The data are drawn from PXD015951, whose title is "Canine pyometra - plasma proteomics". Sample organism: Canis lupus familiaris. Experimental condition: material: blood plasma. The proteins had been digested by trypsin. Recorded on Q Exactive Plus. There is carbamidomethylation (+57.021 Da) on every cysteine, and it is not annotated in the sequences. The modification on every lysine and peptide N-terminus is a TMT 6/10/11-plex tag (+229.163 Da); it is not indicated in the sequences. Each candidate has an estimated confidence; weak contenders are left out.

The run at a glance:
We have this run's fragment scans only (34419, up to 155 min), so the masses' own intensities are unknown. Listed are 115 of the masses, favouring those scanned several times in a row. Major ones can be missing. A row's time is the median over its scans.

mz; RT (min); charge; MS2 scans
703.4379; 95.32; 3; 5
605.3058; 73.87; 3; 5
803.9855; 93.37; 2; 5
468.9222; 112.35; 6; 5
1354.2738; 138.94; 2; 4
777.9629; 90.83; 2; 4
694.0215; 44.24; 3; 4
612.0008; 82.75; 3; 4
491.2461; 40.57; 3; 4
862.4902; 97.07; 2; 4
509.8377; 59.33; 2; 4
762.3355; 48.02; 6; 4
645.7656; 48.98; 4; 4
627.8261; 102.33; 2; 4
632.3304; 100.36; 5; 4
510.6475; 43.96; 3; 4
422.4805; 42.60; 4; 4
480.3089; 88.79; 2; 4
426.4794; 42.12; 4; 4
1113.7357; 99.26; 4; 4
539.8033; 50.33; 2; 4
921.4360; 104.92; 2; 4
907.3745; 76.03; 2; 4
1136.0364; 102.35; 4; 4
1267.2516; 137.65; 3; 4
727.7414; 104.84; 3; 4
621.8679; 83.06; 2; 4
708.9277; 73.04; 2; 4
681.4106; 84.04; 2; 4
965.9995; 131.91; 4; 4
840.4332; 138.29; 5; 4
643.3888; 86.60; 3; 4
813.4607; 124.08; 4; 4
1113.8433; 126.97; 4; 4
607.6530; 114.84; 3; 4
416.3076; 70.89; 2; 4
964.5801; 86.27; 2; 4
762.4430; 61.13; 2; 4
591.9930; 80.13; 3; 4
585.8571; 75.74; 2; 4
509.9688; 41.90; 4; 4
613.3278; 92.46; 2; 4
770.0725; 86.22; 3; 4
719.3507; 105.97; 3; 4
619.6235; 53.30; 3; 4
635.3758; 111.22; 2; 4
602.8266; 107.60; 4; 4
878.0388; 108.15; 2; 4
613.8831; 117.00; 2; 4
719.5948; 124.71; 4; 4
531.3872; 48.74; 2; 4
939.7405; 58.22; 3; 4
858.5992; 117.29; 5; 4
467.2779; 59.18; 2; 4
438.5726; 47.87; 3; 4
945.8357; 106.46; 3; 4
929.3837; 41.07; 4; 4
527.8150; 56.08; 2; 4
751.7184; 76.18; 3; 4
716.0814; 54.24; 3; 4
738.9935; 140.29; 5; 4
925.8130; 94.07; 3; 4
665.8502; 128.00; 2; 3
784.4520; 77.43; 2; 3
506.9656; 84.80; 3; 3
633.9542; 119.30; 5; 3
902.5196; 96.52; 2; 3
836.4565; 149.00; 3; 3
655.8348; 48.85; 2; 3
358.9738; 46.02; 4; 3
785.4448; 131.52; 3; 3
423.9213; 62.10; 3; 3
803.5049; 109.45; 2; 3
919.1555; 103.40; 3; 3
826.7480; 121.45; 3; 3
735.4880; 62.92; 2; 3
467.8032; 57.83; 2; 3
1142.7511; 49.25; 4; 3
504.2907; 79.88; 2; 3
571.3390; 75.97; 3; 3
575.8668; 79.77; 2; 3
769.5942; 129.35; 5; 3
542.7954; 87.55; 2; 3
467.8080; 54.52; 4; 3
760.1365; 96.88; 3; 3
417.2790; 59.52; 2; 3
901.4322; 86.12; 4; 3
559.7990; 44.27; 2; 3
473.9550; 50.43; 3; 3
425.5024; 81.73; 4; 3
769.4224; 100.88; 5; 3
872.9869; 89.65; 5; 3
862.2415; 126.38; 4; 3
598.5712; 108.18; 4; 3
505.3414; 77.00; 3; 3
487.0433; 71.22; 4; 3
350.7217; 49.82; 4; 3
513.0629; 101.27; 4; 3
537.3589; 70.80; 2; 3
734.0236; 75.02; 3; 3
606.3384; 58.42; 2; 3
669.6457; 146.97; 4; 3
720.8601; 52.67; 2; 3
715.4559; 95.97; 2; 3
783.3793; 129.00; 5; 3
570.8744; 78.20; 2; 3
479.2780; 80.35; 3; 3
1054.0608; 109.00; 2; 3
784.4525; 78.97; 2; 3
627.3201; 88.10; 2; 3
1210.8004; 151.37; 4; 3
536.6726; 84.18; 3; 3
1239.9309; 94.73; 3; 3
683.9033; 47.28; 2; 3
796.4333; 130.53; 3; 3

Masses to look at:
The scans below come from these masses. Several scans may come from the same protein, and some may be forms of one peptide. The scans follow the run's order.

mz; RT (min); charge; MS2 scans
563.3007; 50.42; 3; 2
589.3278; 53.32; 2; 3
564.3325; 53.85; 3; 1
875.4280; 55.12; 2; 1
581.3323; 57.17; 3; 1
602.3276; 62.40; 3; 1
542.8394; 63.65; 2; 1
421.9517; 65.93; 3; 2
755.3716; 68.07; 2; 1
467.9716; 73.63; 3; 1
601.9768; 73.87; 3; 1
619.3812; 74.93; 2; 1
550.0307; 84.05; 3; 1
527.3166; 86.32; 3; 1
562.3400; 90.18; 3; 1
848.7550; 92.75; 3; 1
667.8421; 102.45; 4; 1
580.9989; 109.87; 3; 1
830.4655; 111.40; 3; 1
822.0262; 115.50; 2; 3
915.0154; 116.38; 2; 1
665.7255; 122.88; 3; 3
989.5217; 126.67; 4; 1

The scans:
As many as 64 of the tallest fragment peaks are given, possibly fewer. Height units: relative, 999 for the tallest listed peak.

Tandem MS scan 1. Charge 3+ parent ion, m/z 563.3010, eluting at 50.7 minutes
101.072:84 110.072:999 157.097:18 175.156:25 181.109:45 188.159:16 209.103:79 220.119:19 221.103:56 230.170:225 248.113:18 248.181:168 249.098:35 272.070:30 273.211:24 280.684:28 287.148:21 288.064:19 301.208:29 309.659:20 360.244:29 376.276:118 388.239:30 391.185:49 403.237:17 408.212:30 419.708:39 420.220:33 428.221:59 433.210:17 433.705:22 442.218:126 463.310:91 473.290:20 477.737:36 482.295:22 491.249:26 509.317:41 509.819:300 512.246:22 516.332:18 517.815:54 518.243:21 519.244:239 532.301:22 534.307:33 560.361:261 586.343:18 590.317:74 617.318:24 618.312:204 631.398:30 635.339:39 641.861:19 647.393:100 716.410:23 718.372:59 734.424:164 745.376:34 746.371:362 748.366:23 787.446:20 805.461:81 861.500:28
Sequence: not identified

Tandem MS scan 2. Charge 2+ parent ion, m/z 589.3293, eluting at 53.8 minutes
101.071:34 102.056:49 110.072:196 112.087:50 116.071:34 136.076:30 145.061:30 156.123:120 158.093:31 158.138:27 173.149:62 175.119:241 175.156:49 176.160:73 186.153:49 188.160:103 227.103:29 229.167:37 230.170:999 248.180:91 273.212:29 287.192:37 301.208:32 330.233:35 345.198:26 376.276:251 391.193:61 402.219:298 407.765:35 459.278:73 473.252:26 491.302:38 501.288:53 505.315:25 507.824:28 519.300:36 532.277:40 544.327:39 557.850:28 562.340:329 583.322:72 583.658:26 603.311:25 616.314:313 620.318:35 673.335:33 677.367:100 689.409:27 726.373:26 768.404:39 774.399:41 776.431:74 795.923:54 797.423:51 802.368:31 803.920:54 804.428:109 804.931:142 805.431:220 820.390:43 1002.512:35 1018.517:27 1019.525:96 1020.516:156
Sequence: GDVN(+0.98)GEK
How sure: confident, 99%
Fragment assignments:
mz,ion
102.056,imm E
230.170,cleaved tag
287.192,b1
376.276,y1
402.219,b2
501.288,b3
505.315,y2
544.327,y3-H2O
562.340,y3
616.314,b4
673.335,b5
677.367,y4
776.431,y5

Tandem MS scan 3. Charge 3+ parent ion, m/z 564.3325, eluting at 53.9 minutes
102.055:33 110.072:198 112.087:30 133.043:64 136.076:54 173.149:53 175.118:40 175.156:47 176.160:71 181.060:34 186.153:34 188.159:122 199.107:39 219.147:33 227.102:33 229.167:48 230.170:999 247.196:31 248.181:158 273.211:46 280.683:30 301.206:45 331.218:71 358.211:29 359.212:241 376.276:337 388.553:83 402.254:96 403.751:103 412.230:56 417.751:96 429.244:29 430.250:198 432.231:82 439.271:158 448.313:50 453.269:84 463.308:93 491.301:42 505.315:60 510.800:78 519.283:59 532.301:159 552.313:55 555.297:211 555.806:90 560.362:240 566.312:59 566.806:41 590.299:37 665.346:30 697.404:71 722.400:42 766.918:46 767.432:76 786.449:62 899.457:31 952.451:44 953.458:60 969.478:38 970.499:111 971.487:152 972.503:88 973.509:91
Sequence: KCSAPEPSK
How sure: confident, 99%
Fragment assignments:
mz,ion
102.055,imm E
133.043,imm C(cam)
230.170,cleaved tag
280.683,y3 2+
376.276,y1
417.751,b3 2+
429.244,y6 2+
453.269,b4 2+
463.308,y2
560.362,y3
566.312,b6 2+
786.449,y5

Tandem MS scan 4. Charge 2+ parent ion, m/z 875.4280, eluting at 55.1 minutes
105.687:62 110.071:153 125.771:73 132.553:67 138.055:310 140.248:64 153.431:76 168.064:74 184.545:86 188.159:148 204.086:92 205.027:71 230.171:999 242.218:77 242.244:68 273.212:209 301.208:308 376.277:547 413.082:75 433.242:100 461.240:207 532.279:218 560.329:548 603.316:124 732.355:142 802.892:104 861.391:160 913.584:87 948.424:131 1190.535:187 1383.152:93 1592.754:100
Sequence: no peptide assigned

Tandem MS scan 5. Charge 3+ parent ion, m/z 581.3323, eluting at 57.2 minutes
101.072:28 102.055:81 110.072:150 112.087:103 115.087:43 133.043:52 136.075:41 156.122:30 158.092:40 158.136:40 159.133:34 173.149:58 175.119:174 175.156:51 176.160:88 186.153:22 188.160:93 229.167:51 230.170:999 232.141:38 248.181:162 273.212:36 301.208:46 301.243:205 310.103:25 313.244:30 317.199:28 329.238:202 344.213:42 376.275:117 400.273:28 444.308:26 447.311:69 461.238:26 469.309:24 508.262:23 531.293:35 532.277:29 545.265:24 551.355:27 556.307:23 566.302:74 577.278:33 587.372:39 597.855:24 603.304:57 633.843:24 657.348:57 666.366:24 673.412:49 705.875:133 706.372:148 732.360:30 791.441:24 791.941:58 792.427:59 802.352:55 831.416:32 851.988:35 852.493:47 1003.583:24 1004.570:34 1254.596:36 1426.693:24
Sequence: VPPGKPCPGSER selected as M+3
How sure: leaning, 70%
Fragment assignments:
mz,ion
102.055,imm E
112.087,imm R-NH3
133.043,imm C(cam)
158.092,y1-NH3
175.119,y1
230.170,cleaved tag
301.243,a1
329.238,b1
469.309,b5 2+
545.265,y5
597.855,b7 2+
657.348,y10 2+
705.875,y11 2+
706.372,y11 2+ M+1
802.352,y7

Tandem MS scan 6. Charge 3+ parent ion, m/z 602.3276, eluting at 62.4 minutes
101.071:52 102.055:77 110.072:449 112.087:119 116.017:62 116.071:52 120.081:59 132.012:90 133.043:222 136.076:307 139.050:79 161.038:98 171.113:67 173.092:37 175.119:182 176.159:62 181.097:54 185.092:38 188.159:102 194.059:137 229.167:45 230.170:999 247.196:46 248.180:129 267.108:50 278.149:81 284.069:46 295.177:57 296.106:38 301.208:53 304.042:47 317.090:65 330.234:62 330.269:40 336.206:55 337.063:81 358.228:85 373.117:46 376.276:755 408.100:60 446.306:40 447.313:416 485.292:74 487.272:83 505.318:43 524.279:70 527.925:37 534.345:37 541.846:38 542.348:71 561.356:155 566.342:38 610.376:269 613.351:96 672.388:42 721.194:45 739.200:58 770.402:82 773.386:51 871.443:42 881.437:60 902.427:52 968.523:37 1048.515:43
Sequence: PSAQCETLQGQK
How sure: confident, 99%
Fragment assignments:
mz,ion
101.071,imm Q
102.055,imm E
133.043,imm C(cam)
230.170,cleaved tag
376.276,y1
485.292,b3
561.356,y3
613.351,b4
672.388,y4-NH3
773.386,b5
902.427,b6

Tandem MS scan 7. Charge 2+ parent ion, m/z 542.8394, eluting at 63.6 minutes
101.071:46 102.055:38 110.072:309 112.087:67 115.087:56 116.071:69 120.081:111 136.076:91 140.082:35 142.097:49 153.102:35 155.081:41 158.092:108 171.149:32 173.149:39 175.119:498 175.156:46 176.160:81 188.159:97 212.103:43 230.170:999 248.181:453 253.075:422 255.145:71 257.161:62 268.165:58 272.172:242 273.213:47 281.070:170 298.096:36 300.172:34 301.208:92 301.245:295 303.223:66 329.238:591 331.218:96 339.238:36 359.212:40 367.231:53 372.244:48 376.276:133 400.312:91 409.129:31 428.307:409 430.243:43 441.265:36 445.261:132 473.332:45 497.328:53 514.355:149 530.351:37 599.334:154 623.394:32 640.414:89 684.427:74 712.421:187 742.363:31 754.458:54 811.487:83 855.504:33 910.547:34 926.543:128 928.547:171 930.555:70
Sequence: TNPGLVVR
How sure: confident, 99%
Fragment assignments:
mz,ion
112.087,imm R-NH3
158.092,y1-NH3
175.119,y1
230.170,cleaved tag
257.161,y2-NH3
303.223,a1
331.218,b1
445.261,b2
599.334,b4
640.414,y6
684.427,a5
712.421,b5
754.458,y7
811.487,b6
910.547,b7

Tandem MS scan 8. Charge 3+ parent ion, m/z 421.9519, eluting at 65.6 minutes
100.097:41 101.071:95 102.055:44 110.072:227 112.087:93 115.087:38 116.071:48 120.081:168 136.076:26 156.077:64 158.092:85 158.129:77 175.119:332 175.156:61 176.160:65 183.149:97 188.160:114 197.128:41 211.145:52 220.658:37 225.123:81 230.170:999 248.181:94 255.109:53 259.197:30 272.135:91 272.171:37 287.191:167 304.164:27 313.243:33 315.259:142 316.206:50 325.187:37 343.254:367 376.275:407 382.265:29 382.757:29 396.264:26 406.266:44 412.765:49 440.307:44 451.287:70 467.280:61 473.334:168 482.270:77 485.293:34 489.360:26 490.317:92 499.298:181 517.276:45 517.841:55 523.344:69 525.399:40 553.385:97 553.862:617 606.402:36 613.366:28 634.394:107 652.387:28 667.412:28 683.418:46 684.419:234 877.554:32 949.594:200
Sequence: unknown

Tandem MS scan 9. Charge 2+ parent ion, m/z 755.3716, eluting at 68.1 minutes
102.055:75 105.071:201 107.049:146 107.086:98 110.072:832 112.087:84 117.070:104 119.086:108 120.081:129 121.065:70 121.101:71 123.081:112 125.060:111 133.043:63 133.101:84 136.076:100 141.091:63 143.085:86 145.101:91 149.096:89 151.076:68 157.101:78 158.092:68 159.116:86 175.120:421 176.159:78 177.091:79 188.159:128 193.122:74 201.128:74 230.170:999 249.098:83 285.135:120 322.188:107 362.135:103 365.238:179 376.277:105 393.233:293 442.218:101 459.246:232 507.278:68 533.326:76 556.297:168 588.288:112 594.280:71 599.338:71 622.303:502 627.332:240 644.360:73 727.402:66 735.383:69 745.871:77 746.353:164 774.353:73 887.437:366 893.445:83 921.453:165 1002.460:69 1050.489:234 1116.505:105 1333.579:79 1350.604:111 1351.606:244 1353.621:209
Sequence: no reliable match
Seems to contain ions of: YNDLGEEHFR, charge 2, m/z 754.87; its peaks: y1 175.120, y2 322.188, y3 459.246, b2 507.278, y4 588.288, b3 622.303, b4 735.383, y6 774.353, y7 887.437, b6 921.453, y8 1002.460, b7 1050.489, y9 1116.505

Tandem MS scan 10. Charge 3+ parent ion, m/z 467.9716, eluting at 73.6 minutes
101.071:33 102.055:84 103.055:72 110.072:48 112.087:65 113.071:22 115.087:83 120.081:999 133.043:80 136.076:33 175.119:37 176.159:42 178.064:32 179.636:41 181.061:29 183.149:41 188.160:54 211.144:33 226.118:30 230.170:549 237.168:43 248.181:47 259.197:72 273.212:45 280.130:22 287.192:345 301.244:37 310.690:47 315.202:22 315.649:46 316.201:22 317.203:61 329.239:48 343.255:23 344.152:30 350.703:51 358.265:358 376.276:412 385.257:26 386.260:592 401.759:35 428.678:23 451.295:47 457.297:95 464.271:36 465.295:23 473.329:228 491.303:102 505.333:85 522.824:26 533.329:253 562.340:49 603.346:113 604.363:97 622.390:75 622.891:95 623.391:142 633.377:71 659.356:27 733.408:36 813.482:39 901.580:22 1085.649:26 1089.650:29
Sequence: SFRPLVPK
How sure: fairly confident, 95%
Fragment assignments:
mz,ion
112.087,imm R-NH3
120.081,imm F
230.170,cleaved tag
237.168,y2 2+
310.690,b3 2+
317.203,b1
350.703,b4-NH3 2+
358.265,y1-H2O
376.276,y1
464.271,b2
465.295,b6 2+
473.329,y2
603.346,b3-NH3
813.482,b5-NH3

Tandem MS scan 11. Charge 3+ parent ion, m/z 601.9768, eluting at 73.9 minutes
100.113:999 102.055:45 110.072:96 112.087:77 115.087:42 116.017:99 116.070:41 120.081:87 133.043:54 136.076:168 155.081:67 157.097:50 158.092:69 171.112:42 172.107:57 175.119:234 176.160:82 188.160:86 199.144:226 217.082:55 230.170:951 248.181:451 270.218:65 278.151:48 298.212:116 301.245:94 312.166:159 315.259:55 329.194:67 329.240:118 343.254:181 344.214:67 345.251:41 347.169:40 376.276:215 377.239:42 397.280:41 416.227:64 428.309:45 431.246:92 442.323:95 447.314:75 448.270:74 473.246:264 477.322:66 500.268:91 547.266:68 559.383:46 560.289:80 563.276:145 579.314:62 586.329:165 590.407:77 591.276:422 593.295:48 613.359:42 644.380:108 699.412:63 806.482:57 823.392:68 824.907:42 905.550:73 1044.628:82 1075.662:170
Sequence: NSCPPTSELLGSPGR selected as M+3
How sure: confident, 99%
Fragment assignments:
mz,ion
102.055,imm E
112.087,imm R-NH3
133.043,imm C(cam)
158.092,y1-NH3
175.119,y1
230.170,cleaved tag
312.166,y3-NH3
329.194,y3
344.214,b1
416.227,y4
431.246,b2
473.246,y5
563.276,a3
586.329,y6
591.276,b3
699.412,y7

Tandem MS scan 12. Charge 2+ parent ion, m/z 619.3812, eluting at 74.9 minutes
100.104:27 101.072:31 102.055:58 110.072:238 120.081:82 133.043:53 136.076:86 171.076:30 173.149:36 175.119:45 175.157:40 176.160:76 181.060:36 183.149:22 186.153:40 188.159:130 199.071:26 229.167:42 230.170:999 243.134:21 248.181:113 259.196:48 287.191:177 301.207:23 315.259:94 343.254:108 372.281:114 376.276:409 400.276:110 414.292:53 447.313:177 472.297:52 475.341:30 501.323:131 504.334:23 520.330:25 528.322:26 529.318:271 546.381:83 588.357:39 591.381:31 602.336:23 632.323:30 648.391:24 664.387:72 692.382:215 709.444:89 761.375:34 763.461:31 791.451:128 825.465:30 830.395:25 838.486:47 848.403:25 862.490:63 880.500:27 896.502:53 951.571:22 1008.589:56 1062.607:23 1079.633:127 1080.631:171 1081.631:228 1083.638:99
Sequence: GLEYVAK
How sure: confident, 99%
Fragment assignments:
mz,ion
102.055,imm E
136.076,imm Y
230.170,cleaved tag
259.196,a1
287.191,b1
372.281,a2
376.276,y1
400.276,b2
447.313,y2
501.323,a3
529.318,b3
546.381,y3
664.387,a4
692.382,b4
709.444,y4
791.451,b5
838.486,y5
862.490,b6
951.571,y6

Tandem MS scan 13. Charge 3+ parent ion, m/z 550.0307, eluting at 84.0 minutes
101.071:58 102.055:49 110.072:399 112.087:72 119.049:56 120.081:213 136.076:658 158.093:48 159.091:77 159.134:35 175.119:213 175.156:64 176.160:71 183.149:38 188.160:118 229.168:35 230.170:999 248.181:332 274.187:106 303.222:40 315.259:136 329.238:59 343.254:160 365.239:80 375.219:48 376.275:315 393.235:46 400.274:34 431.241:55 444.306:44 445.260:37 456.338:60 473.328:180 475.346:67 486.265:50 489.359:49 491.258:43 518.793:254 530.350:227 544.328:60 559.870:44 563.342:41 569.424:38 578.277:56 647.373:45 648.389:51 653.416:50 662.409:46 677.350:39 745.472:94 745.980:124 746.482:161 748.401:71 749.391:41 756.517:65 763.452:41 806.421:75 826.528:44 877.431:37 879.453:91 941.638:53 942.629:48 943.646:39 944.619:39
Sequence: ITGFLKPGK
How sure: fairly confident, 95%
Fragment assignments:
mz,ion
120.081,imm F
230.170,cleaved tag
315.259,a1
343.254,b1
376.275,y1
444.306,b2
473.328,a3
530.350,y3
559.870,b6 2+
648.389,b4
653.416,y8 2+

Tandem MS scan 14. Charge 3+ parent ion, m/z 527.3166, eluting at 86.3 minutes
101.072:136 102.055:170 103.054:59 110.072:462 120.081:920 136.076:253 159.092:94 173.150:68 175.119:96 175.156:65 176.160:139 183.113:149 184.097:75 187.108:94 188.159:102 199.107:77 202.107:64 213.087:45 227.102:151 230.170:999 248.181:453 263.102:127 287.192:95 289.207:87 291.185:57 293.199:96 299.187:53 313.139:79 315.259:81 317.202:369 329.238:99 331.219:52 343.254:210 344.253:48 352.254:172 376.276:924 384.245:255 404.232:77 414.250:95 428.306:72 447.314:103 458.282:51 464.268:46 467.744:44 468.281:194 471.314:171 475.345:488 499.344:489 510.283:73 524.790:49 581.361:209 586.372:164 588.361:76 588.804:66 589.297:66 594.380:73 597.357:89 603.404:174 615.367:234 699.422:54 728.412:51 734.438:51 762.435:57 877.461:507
Sequence: LQGSFDVQVK selected as M+1
How sure: confident, 99%
Fragment assignments:
mz,ion
101.072,imm Q
120.081,imm F
230.170,cleaved tag
315.259,a1
343.254,b1
376.276,y1
471.314,b2
475.345,y2
586.372,y3-NH3
597.357,b4-H2O
603.404,y3
615.367,b4
734.438,a5
762.435,b5
877.461,b6

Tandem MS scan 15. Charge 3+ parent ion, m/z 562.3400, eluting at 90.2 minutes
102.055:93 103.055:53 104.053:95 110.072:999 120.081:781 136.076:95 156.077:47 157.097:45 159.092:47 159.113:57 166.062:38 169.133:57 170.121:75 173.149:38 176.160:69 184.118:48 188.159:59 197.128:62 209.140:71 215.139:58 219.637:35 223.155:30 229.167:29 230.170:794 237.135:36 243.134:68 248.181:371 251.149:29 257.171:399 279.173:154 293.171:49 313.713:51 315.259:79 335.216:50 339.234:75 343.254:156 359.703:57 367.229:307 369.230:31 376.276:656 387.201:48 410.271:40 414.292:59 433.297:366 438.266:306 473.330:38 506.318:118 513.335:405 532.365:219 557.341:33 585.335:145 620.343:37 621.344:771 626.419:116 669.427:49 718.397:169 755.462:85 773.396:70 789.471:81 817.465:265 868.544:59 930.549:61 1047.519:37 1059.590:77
Sequence: LYDPVLEIHK
How sure: confident, 99%
Fragment assignments:
mz,ion
102.055,imm E
110.072,imm H
136.076,imm Y
169.133,internal PV-CO
197.128,internal PV
215.139,internal LE-CO
223.155,internal IH-CO
230.170,cleaved tag
243.134,internal LE
251.149,internal IH
257.171,y2 2+
313.713,y3 2+
315.259,a1
343.254,b1
369.230,y4-H2O 2+
376.276,y1
506.318,b2
513.335,y2
621.344,b3
626.419,y3
718.397,b4
755.462,y4
789.471,a5
817.465,b5
868.544,y5
930.549,b6
1059.590,b7

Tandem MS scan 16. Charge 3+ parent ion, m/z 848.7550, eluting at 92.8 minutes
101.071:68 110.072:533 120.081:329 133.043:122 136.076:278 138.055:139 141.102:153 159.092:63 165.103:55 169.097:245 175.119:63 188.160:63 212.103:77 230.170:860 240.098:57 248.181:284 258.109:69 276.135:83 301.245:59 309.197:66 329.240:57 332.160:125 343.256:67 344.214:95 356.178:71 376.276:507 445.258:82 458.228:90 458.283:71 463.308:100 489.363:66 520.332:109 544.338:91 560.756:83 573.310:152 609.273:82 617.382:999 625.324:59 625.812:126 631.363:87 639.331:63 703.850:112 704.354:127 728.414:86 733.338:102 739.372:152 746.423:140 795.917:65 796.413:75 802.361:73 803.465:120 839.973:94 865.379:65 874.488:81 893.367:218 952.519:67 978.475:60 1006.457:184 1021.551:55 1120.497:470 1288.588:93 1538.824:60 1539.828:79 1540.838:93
Sequence: VEDCCLNPAYAFQEPGSK selected as M+1
How sure: confident, 99%
Fragment assignments:
mz,ion
101.071,imm Q
120.081,imm F
133.043,imm C(cam)
136.076,imm Y
141.102,internal PA-CO
169.097,internal PA
212.103,internal NP
230.170,cleaved tag
240.098,internal QE-H2O
258.109,internal QE
276.135,internal FQ
301.245,a1
309.197,y4 2+
329.240,b1
332.160,internal PAY
376.276,y1
458.283,b2
463.308,y2
520.332,y3
573.310,b3
617.382,y4
728.414,y5-H2O
733.338,b4
746.423,y5
865.379,a5
874.488,y6
893.367,b5
1006.457,b6
1021.551,y7
1120.497,b7
1288.588,b9

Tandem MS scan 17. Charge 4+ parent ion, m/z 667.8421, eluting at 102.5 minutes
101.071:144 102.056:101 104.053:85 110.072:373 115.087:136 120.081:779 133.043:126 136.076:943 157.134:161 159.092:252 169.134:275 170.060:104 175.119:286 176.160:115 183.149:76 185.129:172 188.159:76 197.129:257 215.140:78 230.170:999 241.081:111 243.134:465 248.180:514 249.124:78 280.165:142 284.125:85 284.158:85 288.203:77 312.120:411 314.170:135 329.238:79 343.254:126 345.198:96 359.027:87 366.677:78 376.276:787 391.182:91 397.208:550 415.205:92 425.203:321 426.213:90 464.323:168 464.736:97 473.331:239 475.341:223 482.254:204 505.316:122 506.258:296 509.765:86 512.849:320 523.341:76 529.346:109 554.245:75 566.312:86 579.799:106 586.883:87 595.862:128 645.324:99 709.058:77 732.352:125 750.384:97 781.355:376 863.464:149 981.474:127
Sequence: DHYSPVTFLAPVMSLPEEHNR
How sure: confident, 99%
Fragment assignments:
mz,ion
102.056,imm E
104.053,imm M
110.072,imm H
120.081,imm F
136.076,imm Y
175.119,y1
230.170,cleaved tag
284.158,internal SPV
345.198,b1
366.677,b4 2+
391.182,y6 2+
415.205,b5 2+
426.213,y3
464.736,b6 2+
482.254,b2
506.258,b7-H2O 2+
579.799,b8-H2O 2+
645.324,b3
732.352,b4
781.355,y6
981.474,y8

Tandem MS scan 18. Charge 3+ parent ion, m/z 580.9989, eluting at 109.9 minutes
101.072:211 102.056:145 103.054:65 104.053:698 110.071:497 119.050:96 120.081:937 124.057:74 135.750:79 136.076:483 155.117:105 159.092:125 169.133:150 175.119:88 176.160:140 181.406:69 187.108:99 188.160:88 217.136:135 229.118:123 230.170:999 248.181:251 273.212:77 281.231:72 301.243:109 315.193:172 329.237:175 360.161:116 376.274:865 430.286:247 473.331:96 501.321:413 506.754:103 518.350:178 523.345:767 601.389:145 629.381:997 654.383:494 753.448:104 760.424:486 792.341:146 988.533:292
Sequence: VTAQMLDVMFK
How sure: confident, 99%
Fragment assignments:
mz,ion
101.072,imm Q
104.053,imm M
120.081,imm F
229.118,internal LD
230.170,cleaved tag
301.243,a1
329.237,b1
360.161,internal MLD
376.274,y1
430.286,b2
473.331,a3
501.321,b3
523.345,y2
601.389,a4
629.381,b4
654.383,y3
753.448,y4
760.424,b5
988.533,b7

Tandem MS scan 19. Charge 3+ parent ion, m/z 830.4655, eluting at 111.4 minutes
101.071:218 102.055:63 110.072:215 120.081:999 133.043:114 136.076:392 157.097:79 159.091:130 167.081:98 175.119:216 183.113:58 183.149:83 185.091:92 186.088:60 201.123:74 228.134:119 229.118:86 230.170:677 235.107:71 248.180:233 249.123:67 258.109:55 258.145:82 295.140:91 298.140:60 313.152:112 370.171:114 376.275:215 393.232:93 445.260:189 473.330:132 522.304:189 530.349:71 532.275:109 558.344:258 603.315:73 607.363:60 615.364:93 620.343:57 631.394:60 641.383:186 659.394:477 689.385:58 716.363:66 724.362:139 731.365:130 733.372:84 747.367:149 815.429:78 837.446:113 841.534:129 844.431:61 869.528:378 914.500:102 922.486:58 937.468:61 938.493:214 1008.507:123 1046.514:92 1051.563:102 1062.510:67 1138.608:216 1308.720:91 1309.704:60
Sequence: GSALTPLPSQGLSLTISDSFIR
How sure: confident, 99%
Fragment assignments:
mz,ion
101.071,imm Q
120.081,imm F
175.119,y1
230.170,cleaved tag
258.145,internal GLS
295.140,internal PSQ-H2O
313.152,internal PSQ
370.171,internal PSQG
445.260,b3
522.304,y4
530.349,a4
558.344,b4
631.394,a5
641.383,b5-H2O
659.394,b5
724.362,y6
837.446,y7
841.534,a7
869.528,b7
938.493,y8
1138.608,y10
1308.720,y12

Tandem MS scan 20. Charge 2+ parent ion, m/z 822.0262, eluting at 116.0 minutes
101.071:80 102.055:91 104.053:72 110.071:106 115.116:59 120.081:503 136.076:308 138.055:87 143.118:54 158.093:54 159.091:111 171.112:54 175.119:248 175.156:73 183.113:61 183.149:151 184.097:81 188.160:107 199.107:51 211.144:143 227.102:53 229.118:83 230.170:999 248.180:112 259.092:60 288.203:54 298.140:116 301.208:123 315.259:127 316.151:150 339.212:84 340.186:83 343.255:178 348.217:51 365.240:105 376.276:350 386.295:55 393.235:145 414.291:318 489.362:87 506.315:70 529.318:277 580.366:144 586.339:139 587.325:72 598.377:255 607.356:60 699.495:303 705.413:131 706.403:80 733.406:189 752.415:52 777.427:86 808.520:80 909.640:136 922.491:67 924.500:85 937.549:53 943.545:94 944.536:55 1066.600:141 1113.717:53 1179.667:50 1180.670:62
Sequence: LADGFPLPLLK selected as M+1
How sure: confident, 99%
Fragment assignments:
mz,ion
120.081,imm F
230.170,cleaved tag
315.259,a1
343.255,b1
376.276,y1
386.295,a2
414.291,b2
489.362,y2
529.318,b3
586.339,b4
699.495,y4
705.413,a5
733.406,b5
909.640,y6
943.545,b7
1113.717,y8

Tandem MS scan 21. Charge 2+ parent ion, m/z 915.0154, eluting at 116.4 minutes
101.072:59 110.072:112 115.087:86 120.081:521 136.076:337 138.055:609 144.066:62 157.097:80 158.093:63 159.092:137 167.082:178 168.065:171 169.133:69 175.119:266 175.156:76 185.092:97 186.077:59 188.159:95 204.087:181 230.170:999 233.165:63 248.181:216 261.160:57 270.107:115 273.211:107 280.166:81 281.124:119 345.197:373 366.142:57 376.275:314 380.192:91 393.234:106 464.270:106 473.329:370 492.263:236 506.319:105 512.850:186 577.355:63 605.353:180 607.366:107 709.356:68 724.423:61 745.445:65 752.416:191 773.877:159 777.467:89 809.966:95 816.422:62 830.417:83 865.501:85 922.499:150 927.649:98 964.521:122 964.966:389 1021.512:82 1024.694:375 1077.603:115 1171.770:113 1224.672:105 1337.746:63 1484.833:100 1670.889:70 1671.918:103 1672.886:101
Sequence: DFLFLGTNLQYLR
How sure: confident, 99%
Fragment assignments:
mz,ion
101.072,imm Q
120.081,imm F
136.076,imm Y
158.093,y1-NH3
175.119,y1
230.170,cleaved tag
345.197,b1
464.270,a2
492.263,b2
577.355,a3
605.353,b3
724.423,a4
752.416,b4
865.501,b5
964.521,y8
1077.603,y9
1224.672,y10
1337.746,y11
1484.833,y12

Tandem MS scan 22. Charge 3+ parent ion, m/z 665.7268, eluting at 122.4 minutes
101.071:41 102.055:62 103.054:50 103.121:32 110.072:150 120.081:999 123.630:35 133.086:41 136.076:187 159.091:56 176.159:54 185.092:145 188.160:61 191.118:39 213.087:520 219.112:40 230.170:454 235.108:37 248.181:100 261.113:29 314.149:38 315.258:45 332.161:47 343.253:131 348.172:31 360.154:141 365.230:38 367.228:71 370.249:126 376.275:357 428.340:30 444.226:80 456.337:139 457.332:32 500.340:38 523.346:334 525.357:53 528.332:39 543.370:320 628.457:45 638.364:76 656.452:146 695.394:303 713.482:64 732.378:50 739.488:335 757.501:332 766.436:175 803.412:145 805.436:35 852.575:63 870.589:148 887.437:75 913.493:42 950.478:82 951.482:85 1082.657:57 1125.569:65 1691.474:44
Sequence: LLSITLPDFAGDFK
How sure: confident, 99%
Fragment assignments:
mz,ion
120.081,imm F
185.092,internal PD-CO
191.118,internal FA-CO
213.087,internal PD
219.112,internal FA
230.170,cleaved tag
315.258,a1
343.253,b1
360.154,internal PDF
376.275,y1
428.340,a2
456.337,b2
523.346,y2
525.357,b3-H2O
543.370,b3
628.457,a4
638.364,y3
656.452,b4
695.394,y4
739.488,b5-H2O
757.501,b5
766.436,y5
852.575,b6-H2O
870.589,b6
913.493,y6
1082.657,b8
1125.569,y8

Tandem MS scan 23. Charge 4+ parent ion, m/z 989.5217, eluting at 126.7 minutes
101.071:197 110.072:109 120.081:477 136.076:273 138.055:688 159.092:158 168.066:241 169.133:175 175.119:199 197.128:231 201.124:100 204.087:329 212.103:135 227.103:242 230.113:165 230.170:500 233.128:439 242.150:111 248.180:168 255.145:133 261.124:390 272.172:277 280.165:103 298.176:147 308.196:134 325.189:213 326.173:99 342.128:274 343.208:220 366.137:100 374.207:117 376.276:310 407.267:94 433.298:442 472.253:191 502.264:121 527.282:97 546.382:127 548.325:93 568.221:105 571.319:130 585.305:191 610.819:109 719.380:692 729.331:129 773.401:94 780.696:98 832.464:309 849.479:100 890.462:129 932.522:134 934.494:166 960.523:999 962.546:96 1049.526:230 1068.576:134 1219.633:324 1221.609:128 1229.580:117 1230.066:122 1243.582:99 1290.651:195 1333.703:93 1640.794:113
Sequence: SVTSDLQPYLQTLPVTTQIDSFAGIDYSLVEAPR selected as M+1
How sure: fairly confident, 85%
Fragment assignments:
mz,ion
101.071,imm Q
120.081,imm F
136.076,imm Y
175.119,y1
230.170,cleaved tag
242.150,internal AGI
255.145,y2-NH3
272.172,y2
280.165,internal PVT-H2O
298.176,internal PVT
343.208,y3
374.207,internal PYL
472.253,y4
502.264,internal LQPY
527.282,internal PVTTQ
571.319,y5
719.380,b5
832.464,b6
932.522,a7
934.494,y8
960.523,b7
1049.526,y9
1219.633,y11
1290.651,y12
1333.703,b10

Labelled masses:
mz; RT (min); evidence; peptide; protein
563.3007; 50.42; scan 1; unassigned; -
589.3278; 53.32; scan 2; GDVN(+0.98)GEK; GPX3
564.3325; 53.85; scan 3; KCSAPEPSK; Complement factor properdin (A0A8C0T237)
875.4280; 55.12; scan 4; unassigned; -
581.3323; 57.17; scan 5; VPPGKPCPGSER selected as M+3 (uncertain); Complement factor properdin (A0A8C0T237), if the peptide is right
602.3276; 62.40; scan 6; PSAQCETLQGQK; Complement factor properdin (A0A8C0T237)
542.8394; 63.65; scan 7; TNPGLVVR; LBP
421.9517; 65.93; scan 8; unassigned; -
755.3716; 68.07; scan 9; unassigned; -
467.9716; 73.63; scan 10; SFRPLVPK; LBP
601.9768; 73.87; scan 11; NSCPPTSELLGSPGR selected as M+3; GPX3
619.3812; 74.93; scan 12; GLEYVAK; LBP
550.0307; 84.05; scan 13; ITGFLKPGK; LBP
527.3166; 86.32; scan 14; LQGSFDVQVK selected as M+1; LBP
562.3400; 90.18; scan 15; LYDPVLEIHK; LBP
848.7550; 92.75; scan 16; VEDCCLNPAYAFQEPGSK selected as M+1; Complement factor properdin (A0A8C0T237)
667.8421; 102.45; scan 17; DHYSPVTFLAPVMSLPEEHNR; LBP
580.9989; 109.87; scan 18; VTAQMLDVMFK; LBP
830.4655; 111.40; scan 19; GSALTPLPSQGLSLTISDSFIR; LBP
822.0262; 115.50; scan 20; LADGFPLPLLK selected as M+1; LBP
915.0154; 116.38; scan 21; DFLFLGTNLQYLR; LBP
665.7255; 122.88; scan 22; LLSITLPDFAGDFK; LBP
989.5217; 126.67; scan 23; SVTSDLQPYLQTLPVTTQIDSFAGIDYSLVEAPR selected as M+1; LBP

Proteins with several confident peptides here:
- Scans 2 and 11: 2 peptides of Glutathione peroxidase (GPX3, A0A8C0RBQ1). These scans cover residues 137-143 and 153-167 of its 225 residues.
- Scans 3, 6 and 16: 3 peptides of Complement factor properdin (A0A8C0T237). These scans cover residues 78-95, 248-256 and 459-470 of its 493 residues. Scan 5 may belong here too.
- Scans 7, 10, 12, 13, 14, 15, 17, 18, 19, 20, 21, 22 and 23: 13 peptides of Lipopolysaccharide-binding protein (LBP, A0A8C0T6S1). These scans cover residues 26-33, 38-44, 54-67, 90-111, 125-134, 204-248, 255-275, 320-327, 398-406, 444-454 and 458-480 of its 481 residues.